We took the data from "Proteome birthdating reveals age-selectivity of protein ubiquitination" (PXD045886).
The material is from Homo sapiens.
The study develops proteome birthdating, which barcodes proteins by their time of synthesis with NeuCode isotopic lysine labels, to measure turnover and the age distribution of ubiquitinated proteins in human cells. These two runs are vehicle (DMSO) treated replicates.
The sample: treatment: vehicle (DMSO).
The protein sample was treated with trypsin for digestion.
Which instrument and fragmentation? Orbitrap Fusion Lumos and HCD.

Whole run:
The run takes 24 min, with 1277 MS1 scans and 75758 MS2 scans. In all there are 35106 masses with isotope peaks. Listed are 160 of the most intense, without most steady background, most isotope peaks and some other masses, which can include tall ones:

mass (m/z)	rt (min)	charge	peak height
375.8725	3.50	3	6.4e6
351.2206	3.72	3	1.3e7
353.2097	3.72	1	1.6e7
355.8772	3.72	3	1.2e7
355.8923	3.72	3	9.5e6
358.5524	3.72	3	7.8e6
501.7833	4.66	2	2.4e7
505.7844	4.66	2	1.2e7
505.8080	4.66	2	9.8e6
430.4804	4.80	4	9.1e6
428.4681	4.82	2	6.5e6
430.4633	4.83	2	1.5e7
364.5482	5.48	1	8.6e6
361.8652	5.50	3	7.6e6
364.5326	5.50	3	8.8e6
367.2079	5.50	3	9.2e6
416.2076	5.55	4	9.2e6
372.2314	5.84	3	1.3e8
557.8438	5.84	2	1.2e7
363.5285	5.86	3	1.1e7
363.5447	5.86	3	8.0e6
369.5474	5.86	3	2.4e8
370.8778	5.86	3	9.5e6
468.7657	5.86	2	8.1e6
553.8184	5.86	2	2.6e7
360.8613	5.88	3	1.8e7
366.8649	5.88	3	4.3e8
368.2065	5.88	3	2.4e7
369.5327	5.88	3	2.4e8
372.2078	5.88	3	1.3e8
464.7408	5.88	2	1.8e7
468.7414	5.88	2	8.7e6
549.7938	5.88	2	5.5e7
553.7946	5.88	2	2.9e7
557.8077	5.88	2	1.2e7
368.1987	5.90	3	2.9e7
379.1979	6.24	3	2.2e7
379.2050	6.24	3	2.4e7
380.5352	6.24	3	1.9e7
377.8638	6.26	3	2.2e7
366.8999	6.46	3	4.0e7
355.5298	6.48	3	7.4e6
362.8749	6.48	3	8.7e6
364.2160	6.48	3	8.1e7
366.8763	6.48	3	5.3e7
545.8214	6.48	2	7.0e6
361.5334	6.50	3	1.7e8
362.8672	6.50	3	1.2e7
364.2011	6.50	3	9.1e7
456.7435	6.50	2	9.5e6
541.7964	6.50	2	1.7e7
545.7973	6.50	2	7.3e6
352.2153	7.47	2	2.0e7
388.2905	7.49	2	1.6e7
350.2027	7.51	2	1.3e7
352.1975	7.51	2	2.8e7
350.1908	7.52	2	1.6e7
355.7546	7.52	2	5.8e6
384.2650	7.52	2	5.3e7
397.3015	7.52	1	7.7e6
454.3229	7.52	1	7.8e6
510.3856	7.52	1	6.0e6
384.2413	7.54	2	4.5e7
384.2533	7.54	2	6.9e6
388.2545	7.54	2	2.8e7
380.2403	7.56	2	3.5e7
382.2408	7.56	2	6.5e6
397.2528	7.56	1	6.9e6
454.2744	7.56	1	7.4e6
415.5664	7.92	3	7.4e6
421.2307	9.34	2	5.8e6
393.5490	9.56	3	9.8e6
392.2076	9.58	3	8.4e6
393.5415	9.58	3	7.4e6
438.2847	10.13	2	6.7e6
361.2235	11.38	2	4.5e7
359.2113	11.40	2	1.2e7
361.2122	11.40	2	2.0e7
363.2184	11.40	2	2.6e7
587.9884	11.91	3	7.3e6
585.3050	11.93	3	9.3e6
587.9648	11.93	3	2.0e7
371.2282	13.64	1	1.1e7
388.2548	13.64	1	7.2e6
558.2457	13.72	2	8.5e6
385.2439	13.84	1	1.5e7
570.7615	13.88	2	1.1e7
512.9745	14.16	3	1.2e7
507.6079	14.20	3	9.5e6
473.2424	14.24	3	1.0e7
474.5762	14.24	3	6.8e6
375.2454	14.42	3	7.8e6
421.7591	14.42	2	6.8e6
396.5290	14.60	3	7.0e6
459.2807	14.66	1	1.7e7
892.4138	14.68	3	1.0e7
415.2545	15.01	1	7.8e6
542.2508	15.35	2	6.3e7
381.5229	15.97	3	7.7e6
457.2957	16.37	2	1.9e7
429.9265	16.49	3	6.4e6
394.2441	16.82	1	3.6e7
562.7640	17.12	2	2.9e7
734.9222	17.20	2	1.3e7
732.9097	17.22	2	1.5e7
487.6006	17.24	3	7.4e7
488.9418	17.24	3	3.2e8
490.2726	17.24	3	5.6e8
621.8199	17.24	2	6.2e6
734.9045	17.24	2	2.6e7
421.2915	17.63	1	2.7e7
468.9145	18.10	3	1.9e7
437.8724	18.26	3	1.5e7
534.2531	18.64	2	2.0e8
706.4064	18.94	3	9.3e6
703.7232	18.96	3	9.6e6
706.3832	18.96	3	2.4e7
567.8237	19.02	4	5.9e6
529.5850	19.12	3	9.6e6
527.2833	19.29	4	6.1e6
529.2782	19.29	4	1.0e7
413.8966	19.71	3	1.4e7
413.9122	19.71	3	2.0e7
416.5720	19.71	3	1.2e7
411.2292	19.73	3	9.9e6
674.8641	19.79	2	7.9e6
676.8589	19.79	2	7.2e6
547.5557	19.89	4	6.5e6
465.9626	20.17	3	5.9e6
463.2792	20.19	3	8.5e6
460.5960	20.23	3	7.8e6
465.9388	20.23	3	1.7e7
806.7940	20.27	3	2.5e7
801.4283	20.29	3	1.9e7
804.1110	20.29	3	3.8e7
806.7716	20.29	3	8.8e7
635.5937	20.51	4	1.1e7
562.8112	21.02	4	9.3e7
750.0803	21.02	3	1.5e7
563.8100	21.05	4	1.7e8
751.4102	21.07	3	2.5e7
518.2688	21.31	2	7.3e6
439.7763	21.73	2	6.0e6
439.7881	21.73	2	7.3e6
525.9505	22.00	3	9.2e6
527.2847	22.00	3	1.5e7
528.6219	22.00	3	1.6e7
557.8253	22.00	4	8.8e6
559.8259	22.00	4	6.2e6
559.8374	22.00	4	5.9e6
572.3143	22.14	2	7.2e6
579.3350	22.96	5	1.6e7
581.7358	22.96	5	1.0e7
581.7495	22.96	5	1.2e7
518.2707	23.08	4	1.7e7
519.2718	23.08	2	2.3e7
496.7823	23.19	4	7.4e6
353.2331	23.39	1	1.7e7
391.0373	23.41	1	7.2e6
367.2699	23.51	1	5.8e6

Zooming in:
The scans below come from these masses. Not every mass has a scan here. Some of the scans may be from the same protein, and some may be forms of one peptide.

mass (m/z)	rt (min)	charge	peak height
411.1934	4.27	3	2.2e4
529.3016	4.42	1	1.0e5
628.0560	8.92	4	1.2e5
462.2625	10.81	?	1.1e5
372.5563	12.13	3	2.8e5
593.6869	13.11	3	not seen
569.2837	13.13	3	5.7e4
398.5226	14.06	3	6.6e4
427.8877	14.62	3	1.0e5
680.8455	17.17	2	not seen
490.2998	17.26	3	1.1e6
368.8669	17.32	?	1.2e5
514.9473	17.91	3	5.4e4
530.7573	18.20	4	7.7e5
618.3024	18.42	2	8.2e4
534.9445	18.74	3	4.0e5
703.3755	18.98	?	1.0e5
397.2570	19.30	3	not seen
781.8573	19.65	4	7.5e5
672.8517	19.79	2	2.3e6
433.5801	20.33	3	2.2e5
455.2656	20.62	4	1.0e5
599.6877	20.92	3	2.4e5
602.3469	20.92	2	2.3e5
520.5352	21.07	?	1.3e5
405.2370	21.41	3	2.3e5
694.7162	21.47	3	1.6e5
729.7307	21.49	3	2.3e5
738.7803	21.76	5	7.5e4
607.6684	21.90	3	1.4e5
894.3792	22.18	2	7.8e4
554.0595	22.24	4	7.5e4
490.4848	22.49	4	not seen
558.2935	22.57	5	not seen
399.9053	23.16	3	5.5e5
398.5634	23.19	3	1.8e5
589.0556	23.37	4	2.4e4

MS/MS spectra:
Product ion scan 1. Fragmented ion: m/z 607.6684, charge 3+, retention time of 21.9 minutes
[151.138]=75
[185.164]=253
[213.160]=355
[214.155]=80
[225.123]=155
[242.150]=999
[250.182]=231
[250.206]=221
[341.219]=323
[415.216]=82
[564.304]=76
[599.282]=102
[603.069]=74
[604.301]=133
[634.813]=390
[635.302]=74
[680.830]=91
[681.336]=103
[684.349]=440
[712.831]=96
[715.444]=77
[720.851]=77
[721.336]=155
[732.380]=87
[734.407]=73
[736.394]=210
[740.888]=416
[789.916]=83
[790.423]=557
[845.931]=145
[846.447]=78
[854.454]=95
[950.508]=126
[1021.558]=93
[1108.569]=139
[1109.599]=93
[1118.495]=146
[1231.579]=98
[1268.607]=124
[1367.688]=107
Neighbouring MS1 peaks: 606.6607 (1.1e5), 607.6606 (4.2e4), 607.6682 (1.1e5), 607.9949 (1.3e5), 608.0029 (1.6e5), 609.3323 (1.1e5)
Best match: LQVIVC[Carbamidomethyl]SATLHSFDVK[Label:2H(4)] (confidence 99%)
Fragment annotation: 151.14 y1, 185.16 internal-VI-CO, 213.16 internal-VI, 214.16 a2, 225.12 b2-NH3, 242.15 b2, 250.21 y2, 341.22 b3, 634.81 y11++, 684.35 y12++, 732.38 y13-NH3++, 736.39 y6, 740.89 y13++, 790.42 y14++, 845.93 y15-NH3++, 854.45 y15++, 1021.56 y9, 1268.61 y11, 1367.69 y12

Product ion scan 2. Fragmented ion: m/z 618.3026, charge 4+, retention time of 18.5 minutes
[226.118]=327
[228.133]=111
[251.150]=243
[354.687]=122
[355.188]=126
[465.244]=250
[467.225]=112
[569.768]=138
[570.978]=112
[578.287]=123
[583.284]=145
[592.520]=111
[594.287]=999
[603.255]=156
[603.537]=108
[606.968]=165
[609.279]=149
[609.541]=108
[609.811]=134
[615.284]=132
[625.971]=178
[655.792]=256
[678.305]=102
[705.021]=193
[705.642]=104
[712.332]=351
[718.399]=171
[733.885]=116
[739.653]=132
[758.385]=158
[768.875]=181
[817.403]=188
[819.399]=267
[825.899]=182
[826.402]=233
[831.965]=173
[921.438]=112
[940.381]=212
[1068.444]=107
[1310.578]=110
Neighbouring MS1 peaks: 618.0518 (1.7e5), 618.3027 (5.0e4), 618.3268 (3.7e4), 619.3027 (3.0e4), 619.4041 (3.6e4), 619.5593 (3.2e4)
Best match: HLVDEPQNLIK[GG]QNC[Carbamidomethyl]DQFEK as its M+1 isotope (confidence 99%)
Fragment annotation: 226.12 internal-PQ, 228.13 internal-NL, 251.15 b2, 465.24 b4, 467.23 b8++, 594.29 b5, 625.97 y14+++, 655.79 y9++, 712.33 y10++, 768.88 y11++, 819.40 b7, 825.90 y12++, 826.40 y12++ M+1, 940.38 y7, 1068.44 y8, 1310.58 y9

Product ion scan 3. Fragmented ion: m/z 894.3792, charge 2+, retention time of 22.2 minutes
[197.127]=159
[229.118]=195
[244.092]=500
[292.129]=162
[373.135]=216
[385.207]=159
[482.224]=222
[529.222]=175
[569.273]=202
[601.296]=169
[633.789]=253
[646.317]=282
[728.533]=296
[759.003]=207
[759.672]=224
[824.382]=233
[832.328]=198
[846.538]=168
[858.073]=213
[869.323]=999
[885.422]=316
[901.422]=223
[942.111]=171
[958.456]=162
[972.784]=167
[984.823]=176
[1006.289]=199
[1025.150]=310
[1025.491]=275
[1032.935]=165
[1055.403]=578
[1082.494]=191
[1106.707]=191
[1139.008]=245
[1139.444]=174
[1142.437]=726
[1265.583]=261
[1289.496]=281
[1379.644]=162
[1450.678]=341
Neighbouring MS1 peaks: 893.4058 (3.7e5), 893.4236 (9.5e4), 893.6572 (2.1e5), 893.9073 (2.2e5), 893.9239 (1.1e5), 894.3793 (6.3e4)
Best match: LDVGNFSWGSEC[Carbamidomethyl]C[Carbamidomethyl]TR (confidence 90%)
Fragment annotation: 229.12 b2, 385.21 b4, 482.22 b5-NH3, 646.32 b6, 869.32 y7, 901.42 b8-H2O, 1055.40 y8, 1142.44 y9, 1289.50 y10

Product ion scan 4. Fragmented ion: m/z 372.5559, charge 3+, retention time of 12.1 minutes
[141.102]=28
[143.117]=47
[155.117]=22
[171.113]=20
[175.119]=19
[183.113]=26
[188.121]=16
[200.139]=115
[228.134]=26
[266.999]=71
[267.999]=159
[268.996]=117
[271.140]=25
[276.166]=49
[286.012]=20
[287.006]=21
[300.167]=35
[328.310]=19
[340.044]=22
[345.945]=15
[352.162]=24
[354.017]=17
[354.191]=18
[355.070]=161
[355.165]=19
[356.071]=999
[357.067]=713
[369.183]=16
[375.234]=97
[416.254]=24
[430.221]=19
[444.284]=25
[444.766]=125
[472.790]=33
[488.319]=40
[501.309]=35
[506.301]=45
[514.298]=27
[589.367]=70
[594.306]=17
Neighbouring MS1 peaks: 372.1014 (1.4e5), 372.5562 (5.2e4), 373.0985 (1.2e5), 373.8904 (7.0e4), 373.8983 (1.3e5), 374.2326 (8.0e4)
Best match: NIGK[GG]TLVTR (confidence 99%)
Fragment annotation: 175.12 y1, 188.12 y3++, 200.14 a2, 228.13 b2, 276.17 y2, 375.23 y3, 416.25 y6++, 444.77 y7++, 488.32 y4, 501.31 y8++, 589.37 y5

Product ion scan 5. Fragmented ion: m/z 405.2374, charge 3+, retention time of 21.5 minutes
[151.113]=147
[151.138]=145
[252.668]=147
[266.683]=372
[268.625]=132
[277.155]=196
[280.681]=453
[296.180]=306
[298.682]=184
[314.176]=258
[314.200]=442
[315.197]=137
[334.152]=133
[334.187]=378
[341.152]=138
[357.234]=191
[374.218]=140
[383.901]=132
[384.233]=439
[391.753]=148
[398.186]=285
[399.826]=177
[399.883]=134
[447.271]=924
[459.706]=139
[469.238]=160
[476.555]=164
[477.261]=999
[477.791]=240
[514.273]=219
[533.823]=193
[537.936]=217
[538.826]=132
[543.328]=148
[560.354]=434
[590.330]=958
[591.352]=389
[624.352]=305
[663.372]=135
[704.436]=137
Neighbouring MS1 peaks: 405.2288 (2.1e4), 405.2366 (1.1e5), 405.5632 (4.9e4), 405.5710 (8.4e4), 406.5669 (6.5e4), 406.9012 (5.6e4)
Best match: M[Oxidation]IHILLYYK[Label:2H(4)] (confidence 95%)
Fragment annotation: 151.14 y1, 314.20 y2, 334.19 b3-CH4SO, 383.90 precursor-CH4SO+++, 398.19 b3, 447.27 b4-CH4SO, 477.26 y3, 560.35 b5-CH4SO, 624.35 b5

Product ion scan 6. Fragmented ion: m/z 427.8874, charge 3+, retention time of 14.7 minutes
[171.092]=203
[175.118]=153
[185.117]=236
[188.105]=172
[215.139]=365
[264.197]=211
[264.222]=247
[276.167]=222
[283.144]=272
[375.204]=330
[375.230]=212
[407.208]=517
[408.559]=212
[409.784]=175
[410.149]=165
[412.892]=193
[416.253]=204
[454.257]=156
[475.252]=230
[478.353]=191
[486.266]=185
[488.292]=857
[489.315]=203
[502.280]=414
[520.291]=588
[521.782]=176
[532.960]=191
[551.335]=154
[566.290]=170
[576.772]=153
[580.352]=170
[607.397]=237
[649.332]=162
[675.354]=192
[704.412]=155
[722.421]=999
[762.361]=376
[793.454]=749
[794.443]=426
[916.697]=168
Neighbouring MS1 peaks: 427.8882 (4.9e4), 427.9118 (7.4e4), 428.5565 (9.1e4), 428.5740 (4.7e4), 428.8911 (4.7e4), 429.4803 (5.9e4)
Best match: K[GG]KMMEIMTR (confidence 60%); KK[GG]MMEIMTR (confidence 35%)
Fragment annotation (top candidate): 175.12 y1, 276.17 y2, 407.21 y3, 502.28 b3, 520.29 y4, 649.33 y5, 762.36 b5

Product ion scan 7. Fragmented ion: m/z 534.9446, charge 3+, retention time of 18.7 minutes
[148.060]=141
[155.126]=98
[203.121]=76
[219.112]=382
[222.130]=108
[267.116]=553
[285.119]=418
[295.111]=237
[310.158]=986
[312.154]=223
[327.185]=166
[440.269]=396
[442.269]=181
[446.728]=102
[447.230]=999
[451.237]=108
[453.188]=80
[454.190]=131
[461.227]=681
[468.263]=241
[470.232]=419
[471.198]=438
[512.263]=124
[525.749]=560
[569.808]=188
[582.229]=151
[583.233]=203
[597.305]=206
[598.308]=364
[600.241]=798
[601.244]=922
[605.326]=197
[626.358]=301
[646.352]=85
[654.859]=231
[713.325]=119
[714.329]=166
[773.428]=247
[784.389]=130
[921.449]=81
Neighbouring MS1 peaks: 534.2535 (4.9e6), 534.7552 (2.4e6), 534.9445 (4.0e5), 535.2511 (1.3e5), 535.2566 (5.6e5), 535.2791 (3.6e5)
Best match: unassigned

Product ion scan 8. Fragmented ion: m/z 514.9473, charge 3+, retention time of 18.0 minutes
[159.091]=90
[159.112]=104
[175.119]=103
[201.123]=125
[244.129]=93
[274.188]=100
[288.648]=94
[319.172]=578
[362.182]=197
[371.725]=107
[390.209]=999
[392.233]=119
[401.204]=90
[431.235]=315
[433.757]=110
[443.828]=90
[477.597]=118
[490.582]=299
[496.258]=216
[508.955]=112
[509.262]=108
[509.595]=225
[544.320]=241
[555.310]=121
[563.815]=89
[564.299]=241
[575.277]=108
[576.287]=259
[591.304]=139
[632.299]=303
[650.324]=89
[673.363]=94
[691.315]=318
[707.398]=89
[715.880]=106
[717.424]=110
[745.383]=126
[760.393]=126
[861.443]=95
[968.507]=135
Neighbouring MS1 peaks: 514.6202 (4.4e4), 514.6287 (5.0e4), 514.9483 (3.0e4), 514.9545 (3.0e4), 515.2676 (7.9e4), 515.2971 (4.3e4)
Best match: GSVIQK[GG]ALGGEDVR (confidence 90%)
Fragment annotation: 175.12 y1, 244.13 b3, 274.19 y2, 575.28 y5, 632.30 y6, 745.38 y7

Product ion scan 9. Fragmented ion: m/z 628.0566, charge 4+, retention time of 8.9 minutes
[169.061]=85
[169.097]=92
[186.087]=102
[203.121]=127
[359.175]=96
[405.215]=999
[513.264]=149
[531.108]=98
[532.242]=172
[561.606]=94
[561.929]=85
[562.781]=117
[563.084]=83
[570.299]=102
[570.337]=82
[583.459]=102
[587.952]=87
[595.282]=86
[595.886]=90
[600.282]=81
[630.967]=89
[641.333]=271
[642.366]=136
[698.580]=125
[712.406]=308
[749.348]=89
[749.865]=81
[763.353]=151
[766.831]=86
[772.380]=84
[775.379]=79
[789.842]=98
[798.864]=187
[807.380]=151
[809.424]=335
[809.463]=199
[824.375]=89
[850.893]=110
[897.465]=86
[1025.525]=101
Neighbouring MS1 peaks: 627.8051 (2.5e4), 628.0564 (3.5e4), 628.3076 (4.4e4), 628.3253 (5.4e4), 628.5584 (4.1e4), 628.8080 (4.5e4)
Best match: unknown

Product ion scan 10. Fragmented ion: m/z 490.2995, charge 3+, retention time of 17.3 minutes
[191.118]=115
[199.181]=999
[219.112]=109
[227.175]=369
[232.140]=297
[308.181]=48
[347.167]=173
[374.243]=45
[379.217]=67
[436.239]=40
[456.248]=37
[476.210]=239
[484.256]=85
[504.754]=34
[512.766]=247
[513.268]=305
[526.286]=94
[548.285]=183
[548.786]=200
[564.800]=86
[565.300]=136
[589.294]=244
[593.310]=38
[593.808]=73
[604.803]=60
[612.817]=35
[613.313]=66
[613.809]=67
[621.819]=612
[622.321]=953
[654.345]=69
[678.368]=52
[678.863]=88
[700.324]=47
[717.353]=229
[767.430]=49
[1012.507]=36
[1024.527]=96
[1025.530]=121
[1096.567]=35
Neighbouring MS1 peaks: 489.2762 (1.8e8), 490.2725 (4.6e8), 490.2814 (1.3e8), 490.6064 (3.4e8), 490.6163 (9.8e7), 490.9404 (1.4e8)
Best match: no reliable match

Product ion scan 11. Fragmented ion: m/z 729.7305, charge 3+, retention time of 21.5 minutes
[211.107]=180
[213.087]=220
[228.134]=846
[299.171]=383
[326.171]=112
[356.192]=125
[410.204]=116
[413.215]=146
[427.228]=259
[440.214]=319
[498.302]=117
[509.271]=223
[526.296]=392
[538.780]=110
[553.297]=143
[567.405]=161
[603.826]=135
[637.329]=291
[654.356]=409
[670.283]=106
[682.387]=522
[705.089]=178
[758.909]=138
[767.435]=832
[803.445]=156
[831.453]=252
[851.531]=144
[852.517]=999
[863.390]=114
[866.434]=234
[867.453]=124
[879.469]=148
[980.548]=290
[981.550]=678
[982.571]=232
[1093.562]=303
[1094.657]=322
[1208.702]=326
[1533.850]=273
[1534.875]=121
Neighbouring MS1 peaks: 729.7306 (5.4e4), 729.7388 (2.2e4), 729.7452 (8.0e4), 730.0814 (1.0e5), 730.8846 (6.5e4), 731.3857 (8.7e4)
Best match: VGAAGAVRWVRGGQPLPHDSR as its M+1 isotope (confidence 50%)
Fragment annotation: 228.13 b3, 299.17 b4, 356.19 b5, 427.23 b6, 498.30 a7, 526.30 b7

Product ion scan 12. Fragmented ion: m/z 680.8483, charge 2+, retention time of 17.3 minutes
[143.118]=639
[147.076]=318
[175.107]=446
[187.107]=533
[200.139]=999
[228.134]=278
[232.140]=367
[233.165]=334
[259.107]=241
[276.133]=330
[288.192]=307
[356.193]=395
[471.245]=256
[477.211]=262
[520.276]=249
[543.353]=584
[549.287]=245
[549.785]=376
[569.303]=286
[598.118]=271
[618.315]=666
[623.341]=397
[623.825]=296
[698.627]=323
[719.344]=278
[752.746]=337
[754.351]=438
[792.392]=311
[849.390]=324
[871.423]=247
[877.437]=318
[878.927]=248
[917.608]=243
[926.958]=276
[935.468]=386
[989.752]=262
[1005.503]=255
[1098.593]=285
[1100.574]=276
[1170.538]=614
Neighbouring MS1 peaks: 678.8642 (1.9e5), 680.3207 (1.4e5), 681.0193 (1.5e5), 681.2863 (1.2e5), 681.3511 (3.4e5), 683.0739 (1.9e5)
Best match: NLQNVDM[Oxidation]K[GG]IGV (confidence 99%)
Fragment annotation: 175.11 y2, 200.14 a2, 228.13 b2, 288.19 y3, 356.19 b3, 569.30 b5, 623.83 y10++, 792.39 y6, 1005.50 y8

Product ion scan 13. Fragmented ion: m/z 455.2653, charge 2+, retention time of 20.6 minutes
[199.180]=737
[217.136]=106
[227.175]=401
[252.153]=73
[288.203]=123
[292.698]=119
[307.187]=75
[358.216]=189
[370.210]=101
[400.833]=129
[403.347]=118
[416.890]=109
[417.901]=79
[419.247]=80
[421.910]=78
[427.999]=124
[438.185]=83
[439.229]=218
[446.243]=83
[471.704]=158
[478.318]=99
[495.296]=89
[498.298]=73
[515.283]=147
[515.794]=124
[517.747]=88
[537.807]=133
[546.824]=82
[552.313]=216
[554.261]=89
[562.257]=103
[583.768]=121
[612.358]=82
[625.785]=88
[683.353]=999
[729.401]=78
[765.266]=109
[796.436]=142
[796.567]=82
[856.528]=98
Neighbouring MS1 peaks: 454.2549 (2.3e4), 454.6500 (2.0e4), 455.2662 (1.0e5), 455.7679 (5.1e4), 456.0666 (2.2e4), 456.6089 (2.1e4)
Best match: LLMLYTR (confidence 65%)
Fragment annotation: 199.18 a2, 227.18 b2, 358.22 b3, 439.23 y3, 552.31 y4, 683.35 y5, 796.44 y6

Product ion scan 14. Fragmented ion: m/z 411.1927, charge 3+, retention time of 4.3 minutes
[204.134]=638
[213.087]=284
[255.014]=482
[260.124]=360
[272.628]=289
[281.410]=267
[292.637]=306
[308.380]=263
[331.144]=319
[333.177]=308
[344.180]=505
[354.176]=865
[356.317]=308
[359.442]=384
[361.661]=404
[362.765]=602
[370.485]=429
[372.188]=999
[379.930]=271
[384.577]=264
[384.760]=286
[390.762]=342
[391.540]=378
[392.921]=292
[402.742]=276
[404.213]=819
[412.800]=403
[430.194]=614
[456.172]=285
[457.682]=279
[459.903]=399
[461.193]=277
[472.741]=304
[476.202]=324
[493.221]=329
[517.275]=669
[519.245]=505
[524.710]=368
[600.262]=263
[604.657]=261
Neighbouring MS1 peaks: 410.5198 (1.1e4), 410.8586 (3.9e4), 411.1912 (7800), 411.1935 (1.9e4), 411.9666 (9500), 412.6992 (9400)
Best match: EK[GG]PDQDAEGK as its M+1 isotope (confidence 99%)
Fragment annotation: 204.13 y2, 260.12 y5++, 292.64 b4++, 333.18 y3, 354.18 b2-H2O, 372.19 b2, 404.21 y4, 430.19 y8++, 456.17 internal-PDQD, 519.25 y5

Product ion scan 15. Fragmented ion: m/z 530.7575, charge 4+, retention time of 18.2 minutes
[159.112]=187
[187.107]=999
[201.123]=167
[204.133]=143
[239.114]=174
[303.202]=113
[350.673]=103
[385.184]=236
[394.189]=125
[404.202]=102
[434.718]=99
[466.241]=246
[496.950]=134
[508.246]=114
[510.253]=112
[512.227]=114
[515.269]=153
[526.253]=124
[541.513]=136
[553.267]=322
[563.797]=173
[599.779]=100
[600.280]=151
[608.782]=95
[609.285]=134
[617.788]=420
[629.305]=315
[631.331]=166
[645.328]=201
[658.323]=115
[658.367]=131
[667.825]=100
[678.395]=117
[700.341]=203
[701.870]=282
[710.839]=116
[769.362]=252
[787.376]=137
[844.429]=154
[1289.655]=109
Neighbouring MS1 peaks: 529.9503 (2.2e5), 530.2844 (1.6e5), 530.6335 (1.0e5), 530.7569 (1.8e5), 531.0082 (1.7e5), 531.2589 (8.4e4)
Best match: HTFSGVASVESSSGEAFHVGK (confidence 99%)
Fragment annotation: 187.11 y2-NH3, 204.13 y2, 239.11 b2, 303.20 y3, 350.67 b7++, 385.18 b8-H2O++, 394.19 b8++, 434.72 b9-H2O++, 508.25 b10++, 512.23 b5-H2O, 526.25 precursor-H2O++++, 553.27 y11++, 608.78 y12-H2O++, 609.29 y12-H2O++ M+1, 617.79 y12++, 629.31 b6, 658.32 y13-H2O++, 658.37 y6, 700.34 b7, 710.84 y14++, 769.36 b8-H2O, 787.38 b8, 844.43 y8

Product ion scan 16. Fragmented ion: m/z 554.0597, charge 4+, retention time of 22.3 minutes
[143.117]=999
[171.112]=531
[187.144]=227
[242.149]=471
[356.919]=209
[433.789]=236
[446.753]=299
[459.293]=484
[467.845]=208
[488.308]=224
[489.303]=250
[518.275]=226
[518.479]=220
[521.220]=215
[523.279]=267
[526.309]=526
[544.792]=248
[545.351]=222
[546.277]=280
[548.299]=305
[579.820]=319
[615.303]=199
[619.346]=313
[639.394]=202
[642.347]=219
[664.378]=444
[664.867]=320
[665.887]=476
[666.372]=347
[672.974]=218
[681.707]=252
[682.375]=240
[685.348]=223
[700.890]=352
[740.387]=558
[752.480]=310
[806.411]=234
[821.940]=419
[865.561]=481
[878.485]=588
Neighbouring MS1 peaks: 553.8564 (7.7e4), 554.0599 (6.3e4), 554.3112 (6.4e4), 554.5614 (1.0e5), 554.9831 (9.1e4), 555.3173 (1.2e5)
Best match: GLTSVINQK[GG]LKDDEVAQLK (confidence 90%)
Fragment annotation: 143.12 a2, 171.11 b2, 459.29 y4, 523.28 y9++, 548.30 y13+++, 579.82 y10++, 681.71 y17+++, 700.89 y11++, 821.94 y13++, 878.49 y14++

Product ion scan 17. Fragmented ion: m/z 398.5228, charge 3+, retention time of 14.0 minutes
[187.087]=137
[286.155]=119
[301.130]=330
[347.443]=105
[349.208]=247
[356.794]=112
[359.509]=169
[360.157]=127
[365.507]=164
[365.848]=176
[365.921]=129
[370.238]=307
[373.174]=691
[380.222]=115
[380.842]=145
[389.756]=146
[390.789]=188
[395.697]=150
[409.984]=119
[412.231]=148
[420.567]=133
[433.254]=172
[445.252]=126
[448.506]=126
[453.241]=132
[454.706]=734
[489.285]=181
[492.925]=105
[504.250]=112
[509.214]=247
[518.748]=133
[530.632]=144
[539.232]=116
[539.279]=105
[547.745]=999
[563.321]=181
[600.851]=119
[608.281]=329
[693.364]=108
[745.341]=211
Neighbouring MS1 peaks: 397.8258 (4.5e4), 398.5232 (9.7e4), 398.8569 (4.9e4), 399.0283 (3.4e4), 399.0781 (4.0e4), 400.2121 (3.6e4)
Best match: VWYHVC[Carbamidomethyl]SSR (confidence 99%)
Fragment annotation: 286.16 b2, 301.13 internal-YH, 373.17 y6++, 454.71 y7++, 509.21 y4, 539.23 y8-NH3++, 547.75 y8++, 608.28 y5, 745.34 y6

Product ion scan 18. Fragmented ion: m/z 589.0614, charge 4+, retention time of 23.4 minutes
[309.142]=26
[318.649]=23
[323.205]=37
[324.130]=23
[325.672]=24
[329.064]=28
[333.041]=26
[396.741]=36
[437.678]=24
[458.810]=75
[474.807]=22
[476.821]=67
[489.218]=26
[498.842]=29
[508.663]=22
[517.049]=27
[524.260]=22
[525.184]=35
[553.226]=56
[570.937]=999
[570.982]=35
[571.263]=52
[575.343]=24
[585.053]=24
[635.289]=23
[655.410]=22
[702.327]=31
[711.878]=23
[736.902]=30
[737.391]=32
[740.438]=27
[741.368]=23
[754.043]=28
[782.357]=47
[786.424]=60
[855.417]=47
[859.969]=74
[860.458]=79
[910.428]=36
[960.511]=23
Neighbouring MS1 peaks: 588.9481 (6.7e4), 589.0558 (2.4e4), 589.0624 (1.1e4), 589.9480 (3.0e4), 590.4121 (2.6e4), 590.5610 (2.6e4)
Best match: TGHGGPQFVADHPFLFLIMHK[Label:2H(4)] (confidence 90%)
Fragment annotation: 309.14 b7-H2O++, 323.21 y5++, 396.74 y6++, 489.22 b6-H2O, 575.34 y9++, 635.29 b7, 736.90 y12++, 782.36 b8, 859.97 y14++

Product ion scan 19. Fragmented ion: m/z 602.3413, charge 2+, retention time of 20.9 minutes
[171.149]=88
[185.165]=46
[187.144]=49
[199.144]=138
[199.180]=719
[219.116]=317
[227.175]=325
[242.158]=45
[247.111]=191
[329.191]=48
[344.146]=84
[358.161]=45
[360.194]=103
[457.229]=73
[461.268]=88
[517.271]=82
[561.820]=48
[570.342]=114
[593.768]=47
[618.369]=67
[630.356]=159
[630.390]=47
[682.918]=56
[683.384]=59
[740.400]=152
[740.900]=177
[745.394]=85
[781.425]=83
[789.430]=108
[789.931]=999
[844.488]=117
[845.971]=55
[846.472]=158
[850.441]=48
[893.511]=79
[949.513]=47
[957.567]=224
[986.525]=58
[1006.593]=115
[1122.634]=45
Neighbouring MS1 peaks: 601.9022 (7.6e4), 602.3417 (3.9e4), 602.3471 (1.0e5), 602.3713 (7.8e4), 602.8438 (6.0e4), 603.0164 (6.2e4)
Best match: M[Oxidation]VLVNAVYFK[Label:2H(4)] (confidence 40%)
Fragment annotation: 219.12 a2, 247.11 b2, 360.19 b3, 461.27 y3, 570.34 precursor-CH4SO++, 844.49 y7, 957.57 y8

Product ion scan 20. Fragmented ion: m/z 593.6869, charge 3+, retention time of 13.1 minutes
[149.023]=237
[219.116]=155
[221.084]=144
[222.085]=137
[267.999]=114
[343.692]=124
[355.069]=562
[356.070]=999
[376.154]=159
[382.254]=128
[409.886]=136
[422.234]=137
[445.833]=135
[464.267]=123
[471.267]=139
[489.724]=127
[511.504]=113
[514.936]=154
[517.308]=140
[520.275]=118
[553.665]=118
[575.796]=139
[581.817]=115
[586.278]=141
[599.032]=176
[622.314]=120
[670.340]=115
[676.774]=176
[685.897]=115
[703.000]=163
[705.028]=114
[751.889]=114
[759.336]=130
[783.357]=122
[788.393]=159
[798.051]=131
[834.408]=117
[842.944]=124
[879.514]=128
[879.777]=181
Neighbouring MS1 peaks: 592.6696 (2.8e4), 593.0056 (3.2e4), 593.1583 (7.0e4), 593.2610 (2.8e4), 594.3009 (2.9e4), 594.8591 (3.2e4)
Best match: none found

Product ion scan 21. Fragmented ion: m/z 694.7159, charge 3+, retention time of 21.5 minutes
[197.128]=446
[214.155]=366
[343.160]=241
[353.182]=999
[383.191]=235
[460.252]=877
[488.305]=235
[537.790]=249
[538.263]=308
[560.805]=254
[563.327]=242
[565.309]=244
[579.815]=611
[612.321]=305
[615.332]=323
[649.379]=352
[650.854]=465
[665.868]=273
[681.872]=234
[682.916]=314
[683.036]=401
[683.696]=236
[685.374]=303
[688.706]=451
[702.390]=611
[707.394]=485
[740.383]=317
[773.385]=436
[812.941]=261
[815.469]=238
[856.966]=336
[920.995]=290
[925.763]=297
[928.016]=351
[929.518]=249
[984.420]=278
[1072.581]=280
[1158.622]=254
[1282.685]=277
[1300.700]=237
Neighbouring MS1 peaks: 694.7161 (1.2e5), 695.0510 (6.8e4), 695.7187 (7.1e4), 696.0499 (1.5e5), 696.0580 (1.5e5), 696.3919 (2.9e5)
Best match: QLQADILAATQNLK[GG]SPTR (confidence 99%)
Fragment annotation: 214.16 a2, 353.18 b3-NH3, 460.25 y4, 538.26 b5-H2O, 579.82 y9++, 615.33 y10++, 650.85 y11++, 688.71 precursor-H2O+++, 702.39 y5, 707.39 y12++, 812.94 y14-NH3++, 815.47 y6, 856.97 y15++, 921.00 y16++, 929.52 y7, 1158.62 y9, 1282.69 y11-H2O, 1300.70 y11

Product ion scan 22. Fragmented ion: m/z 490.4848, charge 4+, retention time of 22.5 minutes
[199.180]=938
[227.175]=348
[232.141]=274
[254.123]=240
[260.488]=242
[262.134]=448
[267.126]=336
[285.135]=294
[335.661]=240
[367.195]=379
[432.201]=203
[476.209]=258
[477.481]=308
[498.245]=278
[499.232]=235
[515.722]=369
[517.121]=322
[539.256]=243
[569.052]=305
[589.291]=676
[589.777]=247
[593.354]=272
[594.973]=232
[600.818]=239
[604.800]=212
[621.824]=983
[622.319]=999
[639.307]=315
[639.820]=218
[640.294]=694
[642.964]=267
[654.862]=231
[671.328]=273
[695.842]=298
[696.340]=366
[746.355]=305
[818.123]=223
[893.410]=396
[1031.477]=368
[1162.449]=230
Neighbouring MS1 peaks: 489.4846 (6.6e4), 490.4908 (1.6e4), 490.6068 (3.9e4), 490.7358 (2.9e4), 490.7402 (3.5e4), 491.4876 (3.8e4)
Best match: no confident match

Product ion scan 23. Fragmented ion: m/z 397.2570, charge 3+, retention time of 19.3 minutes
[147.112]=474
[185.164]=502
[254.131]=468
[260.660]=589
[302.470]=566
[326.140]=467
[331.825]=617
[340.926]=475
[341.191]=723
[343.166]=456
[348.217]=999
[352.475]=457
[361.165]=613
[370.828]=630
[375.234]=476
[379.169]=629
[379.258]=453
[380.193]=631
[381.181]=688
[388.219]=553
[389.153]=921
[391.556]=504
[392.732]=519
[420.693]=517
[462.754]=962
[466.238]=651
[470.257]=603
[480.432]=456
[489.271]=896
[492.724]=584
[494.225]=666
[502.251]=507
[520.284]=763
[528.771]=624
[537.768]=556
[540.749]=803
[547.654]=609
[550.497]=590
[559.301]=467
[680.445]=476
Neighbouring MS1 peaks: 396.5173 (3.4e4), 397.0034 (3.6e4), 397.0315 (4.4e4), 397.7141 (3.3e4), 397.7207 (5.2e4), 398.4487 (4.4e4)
Best match: no peptide assigned

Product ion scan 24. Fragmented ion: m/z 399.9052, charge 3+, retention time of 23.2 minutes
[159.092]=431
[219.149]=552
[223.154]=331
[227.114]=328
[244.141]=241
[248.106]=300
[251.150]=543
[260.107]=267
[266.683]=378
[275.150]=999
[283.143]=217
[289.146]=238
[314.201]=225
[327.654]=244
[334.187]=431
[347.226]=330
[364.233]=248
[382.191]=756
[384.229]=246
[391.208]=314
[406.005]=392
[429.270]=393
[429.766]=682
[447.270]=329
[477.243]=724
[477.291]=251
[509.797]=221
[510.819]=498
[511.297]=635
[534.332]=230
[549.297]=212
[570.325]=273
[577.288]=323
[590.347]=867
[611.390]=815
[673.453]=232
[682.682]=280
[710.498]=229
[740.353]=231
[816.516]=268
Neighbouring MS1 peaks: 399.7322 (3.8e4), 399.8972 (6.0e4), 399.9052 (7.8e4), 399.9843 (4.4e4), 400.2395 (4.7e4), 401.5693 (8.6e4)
Best match: MIHILLYYK[Label:2H(4)] (confidence 95%)
Fragment annotation: 314.20 y2, 382.19 b3, 477.29 y7++, 590.35 y4, 816.52 y6

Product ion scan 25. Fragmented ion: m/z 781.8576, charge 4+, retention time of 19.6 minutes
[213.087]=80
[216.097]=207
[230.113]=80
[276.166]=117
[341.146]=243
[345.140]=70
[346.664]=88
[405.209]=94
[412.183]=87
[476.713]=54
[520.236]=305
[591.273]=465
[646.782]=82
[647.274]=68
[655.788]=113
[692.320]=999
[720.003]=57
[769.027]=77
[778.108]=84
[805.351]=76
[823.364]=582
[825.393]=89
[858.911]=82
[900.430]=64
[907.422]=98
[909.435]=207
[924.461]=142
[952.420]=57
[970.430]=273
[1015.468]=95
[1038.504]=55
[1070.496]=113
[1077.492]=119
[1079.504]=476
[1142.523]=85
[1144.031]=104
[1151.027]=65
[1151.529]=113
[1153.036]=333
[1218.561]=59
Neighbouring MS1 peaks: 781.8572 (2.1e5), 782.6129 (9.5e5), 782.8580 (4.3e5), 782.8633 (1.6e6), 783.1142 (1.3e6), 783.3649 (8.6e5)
Best match: SQEMVHLVNK[GG]ESSETPDQFMTADETR as its M+1 isotope (confidence 99%)
Fragment annotation: 213.09 internal-PD, 216.10 b2, 276.17 y2, 341.15 internal-PDQ, 345.14 b3, 346.66 y6++, 405.21 y3, 412.18 y7++, 476.71 y8-H2O++, 520.24 y4, 591.27 y5, 646.78 y11-H2O++, 647.27 y11-NH3++, 655.79 y11++, 692.32 y6, 805.35 y7-H2O, 823.36 y7, 825.39 b7, 907.42 b15++, 924.46 b8, 952.42 y8-H2O, 970.43 y8, 1038.50 b9, 1077.49 b18++, 1151.03 b19++, 1151.53 b19++ M+1

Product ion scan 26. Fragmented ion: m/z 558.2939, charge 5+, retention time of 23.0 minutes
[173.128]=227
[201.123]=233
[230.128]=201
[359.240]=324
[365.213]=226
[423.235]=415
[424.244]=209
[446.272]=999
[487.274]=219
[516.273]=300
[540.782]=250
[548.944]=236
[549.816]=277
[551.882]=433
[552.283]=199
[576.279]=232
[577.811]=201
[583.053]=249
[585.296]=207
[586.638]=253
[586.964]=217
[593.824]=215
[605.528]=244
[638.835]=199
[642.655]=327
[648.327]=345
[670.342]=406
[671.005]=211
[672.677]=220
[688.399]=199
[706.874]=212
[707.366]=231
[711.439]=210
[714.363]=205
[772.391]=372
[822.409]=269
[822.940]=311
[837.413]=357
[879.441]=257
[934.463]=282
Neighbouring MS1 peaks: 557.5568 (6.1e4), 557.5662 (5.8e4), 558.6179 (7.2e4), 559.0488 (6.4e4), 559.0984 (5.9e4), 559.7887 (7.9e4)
Best match: unidentified

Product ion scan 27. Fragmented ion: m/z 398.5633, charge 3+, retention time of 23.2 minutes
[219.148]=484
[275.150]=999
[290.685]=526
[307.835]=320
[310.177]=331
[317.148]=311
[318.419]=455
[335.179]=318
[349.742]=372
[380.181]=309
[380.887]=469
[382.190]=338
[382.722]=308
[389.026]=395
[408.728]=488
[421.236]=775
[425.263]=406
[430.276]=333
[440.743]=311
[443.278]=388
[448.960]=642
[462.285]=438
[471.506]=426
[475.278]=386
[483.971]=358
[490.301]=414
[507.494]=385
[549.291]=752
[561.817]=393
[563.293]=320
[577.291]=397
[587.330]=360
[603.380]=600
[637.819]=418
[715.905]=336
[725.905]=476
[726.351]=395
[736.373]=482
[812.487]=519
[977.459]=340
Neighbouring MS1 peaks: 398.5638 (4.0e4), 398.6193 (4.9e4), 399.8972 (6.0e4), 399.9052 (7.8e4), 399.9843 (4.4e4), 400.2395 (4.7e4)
Against scan 24, the neutral mass is about 4.03 Da lighter. Recurring here: scan 24's b3. Moved by the same mass, divided by the ion's charge: that scan's y2 to 310.18, y6 to 812.49, y7++ to 475.28.
Best match: MIHILLYYK (confidence 90%)
Fragment annotation: 310.18 y2, 382.19 b3, 475.28 y7++, 812.49 y6

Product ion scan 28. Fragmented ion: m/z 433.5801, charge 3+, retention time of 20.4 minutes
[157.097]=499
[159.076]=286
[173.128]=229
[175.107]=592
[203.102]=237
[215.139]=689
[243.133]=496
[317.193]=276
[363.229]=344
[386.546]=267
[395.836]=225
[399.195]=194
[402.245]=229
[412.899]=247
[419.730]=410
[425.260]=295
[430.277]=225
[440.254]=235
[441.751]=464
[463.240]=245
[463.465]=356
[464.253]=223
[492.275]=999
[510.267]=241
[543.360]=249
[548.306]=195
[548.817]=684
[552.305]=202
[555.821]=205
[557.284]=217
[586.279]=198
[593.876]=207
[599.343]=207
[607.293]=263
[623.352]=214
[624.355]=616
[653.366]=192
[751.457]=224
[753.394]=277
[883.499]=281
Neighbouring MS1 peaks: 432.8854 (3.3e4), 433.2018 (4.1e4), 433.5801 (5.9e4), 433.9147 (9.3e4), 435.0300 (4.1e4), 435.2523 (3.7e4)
Best match: TTITMAHLLAAR (confidence 99%)
Fragment annotation: 175.11 a2, 203.10 b2, 317.19 y3, 430.28 y4, 441.75 y8++, 492.28 y9++, 543.36 y5, 548.82 y10++, 599.34 y11++, 751.46 y7

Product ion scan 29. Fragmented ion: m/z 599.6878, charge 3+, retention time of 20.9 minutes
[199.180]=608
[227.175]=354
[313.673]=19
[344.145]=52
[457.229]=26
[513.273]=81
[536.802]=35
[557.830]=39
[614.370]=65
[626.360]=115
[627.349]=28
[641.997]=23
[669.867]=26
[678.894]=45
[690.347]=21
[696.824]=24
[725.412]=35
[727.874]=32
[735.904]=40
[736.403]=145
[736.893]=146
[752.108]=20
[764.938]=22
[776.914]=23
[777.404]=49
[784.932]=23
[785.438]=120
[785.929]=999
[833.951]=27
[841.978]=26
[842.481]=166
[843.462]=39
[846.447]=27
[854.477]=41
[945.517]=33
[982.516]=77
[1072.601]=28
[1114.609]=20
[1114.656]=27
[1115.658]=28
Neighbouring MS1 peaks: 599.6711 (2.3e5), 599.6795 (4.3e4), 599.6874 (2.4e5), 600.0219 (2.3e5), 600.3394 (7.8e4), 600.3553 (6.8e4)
Best match: IIVDELK[Label:2H(4)]QEVISTSSK[Label:2H(4)] (confidence 99%)
Fragment annotation: 199.18 a2, 227.18 b2, 344.15 internal-VDE, 457.23 internal-IVDE, 513.27 y5, 536.80 b9++, 557.83 y10++, 614.37 y11++, 626.36 y6, 678.89 y12++, 736.40 y13++, 785.93 y14++, 833.95 y15-NH3++, 842.48 y15++, 854.48 y8, 982.52 y9, 1072.60 b9, 1114.66 y10, 1115.66 y10 M+1

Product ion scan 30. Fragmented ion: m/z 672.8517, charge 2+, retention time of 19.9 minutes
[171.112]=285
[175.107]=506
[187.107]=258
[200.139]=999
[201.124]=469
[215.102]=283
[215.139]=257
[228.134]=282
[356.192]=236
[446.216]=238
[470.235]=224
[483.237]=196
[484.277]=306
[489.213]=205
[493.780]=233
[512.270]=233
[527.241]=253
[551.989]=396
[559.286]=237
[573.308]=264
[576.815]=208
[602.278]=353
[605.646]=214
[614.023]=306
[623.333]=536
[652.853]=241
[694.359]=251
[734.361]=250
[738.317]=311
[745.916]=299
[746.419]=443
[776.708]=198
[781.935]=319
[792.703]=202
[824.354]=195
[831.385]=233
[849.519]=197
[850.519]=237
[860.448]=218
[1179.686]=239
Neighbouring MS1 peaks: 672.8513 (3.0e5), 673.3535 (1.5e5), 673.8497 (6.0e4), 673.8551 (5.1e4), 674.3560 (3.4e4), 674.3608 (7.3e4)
Compared with scan 12, the neutral mass is about 15.99 Da lighter. Recurring here: scan 12's b2, b3 and y2.
Best match: NLQNVDMK[GG]IGV (confidence 90%)
Fragment annotation: 175.11 y2, 200.14 a2, 228.13 b2, 356.19 b3, 470.24 b4, 489.21 internal-DMK[GG], 559.29 y9++

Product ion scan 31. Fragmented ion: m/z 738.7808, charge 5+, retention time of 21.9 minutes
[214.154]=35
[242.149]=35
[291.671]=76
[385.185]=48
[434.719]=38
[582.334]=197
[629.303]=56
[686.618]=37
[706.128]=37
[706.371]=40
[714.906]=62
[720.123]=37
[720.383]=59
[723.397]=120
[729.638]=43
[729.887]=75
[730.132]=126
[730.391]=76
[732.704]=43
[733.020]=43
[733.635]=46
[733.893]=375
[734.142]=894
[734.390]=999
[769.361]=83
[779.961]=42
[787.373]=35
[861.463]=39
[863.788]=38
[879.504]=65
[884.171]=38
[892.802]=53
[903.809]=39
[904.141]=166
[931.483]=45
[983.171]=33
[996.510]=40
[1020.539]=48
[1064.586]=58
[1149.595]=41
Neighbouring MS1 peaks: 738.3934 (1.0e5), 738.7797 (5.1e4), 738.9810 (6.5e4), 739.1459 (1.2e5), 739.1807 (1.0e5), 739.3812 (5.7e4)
Best match: HTFSGVASVESSSGEAFHVGK[GG]TPIVGQPSIPGGPVR (confidence 60%)
Fragment annotation: 291.67 y6++, 385.19 b8-H2O++, 434.72 b9-H2O++, 582.33 y6, 629.30 b6, 769.36 b8-H2O, 787.37 b8, 879.50 y9, 1064.59 y11

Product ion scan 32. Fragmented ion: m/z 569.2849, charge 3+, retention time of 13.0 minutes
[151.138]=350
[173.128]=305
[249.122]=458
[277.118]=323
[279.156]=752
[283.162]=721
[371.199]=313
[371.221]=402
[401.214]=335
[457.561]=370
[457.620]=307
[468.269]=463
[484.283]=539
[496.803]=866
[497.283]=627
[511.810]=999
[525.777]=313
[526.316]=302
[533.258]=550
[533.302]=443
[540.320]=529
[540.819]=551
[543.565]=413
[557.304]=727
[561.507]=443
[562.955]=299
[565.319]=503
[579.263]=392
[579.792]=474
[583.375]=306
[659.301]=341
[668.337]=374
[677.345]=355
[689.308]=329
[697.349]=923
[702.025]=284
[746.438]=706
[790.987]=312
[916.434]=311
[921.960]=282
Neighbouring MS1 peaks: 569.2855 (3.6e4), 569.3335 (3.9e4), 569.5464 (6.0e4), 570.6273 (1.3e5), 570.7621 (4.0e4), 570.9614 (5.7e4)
Best match: EFLSAK[GG]EETPGAGQK (confidence 90%)
Fragment annotation: 249.12 a2, 277.12 b2, 279.16 y6++, 557.30 y6, 579.79 y10++, 916.43 y9

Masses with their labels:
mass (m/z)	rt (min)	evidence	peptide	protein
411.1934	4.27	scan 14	EK[GG]PDQDAEGK as its M+1 isotope	BASP1
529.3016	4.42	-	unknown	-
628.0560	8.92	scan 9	unknown	-
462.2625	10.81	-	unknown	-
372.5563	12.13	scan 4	NIGK[GG]TLVTR	RPS3A
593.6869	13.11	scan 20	unknown	-
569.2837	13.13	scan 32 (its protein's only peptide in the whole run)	EFLSAK[GG]EETPGAGQK	SLC43A3 (rests on one peptide)
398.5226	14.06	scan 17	VWYHVC[Carbamidomethyl]SSR	DDX1
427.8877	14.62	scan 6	K[GG]KMMEIMTR (site uncertain)	RPS3A
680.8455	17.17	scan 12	NLQNVDM[Oxidation]K[GG]IGV	CD44
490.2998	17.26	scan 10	unknown	-
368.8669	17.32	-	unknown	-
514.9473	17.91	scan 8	GSVIQK[GG]ALGGEDVR	AHSG of Bos taurus, a contaminant
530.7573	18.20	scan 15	HTFSGVASVESSSGEAFHVGK	AHSG of Bos taurus, a contaminant
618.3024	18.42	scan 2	HLVDEPQNLIK[GG]QNC[Carbamidomethyl]DQFEK as its M+1 isotope	ALB of Bos taurus, a contaminant
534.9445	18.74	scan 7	unknown	-
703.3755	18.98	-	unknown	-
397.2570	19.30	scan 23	unknown	-
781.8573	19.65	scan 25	SQEMVHLVNK[GG]ESSETPDQFMTADETR as its M+1 isotope	CD44
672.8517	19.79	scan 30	NLQNVDMK[GG]IGV	CD44
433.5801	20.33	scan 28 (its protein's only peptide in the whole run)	TTITMAHLLAAR	FAM98B (rests on one peptide)
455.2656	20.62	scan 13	LLMLYTR (uncertain)	NUP93, if the peptide is right
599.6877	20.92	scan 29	IIVDELK[Label:2H(4)]QEVISTSSK[Label:2H(4)]	RACK1
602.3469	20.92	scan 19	M[Oxidation]VLVNAVYFK[Label:2H(4)] (only a guess)	SERPINB2 (or a close relative), if the peptide is right
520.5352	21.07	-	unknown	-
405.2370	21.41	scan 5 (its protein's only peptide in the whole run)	M[Oxidation]IHILLYYK[Label:2H(4)]	PSMD10 (rests on one peptide)
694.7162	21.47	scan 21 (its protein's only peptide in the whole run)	QLQADILAATQNLK[GG]SPTR	TMEM119 (rests on one peptide)
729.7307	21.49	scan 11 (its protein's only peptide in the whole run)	VGAAGAVRWVRGGQPLPHDSR as its M+1 isotope (uncertain)	OBSL1, if the peptide is right (rests on one peptide)
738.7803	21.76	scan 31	HTFSGVASVESSSGEAFHVGK[GG]TPIVGQPSIPGGPVR (uncertain)	AHSG of Bos taurus, a contaminant, if the peptide is right
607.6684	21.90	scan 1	LQVIVC[Carbamidomethyl]SATLHSFDVK[Label:2H(4)]	DDX1
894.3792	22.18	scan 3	LDVGNFSWGSEC[Carbamidomethyl]C[Carbamidomethyl]TR	RPS8
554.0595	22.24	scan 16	GLTSVINQK[GG]LKDDEVAQLK	LDHB
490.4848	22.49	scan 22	unknown	-
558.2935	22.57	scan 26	unknown	-
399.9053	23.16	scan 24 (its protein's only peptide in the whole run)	MIHILLYYK[Label:2H(4)]	PSMD10 (rests on one peptide)
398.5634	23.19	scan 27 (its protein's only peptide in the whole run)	MIHILLYYK	PSMD10 (rests on one peptide)
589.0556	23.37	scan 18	TGHGGPQFVADHPFLFLIMHK[Label:2H(4)]	SERPINB2

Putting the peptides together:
- Scans 1 and 17: 2 peptides of ATP-dependent RNA helicase DDX1 (DDX1, Q92499). These scans cover residues 401-416 and 626-634 of its 740 residues.
- Scans 4 and 6: 2 peptides of Small ribosomal subunit protein eS1 (RPS3A, P61247). These scans cover residues 43-51 and 166-174 of its 264 residues.
- Scans 8 and 15: 2 peptides of Alpha-2-HS-glycoprotein (AHSG, P12763, Bos taurus), a common contaminant. These scans cover residues 232-245 and 313-333 of its 359 residues. Scan 31 may belong here too.
- Scans 12, 25 and 30: 2 peptides of CD44 antigen (CD44, P16070). These scans cover residues 706-742 of its 742 residues.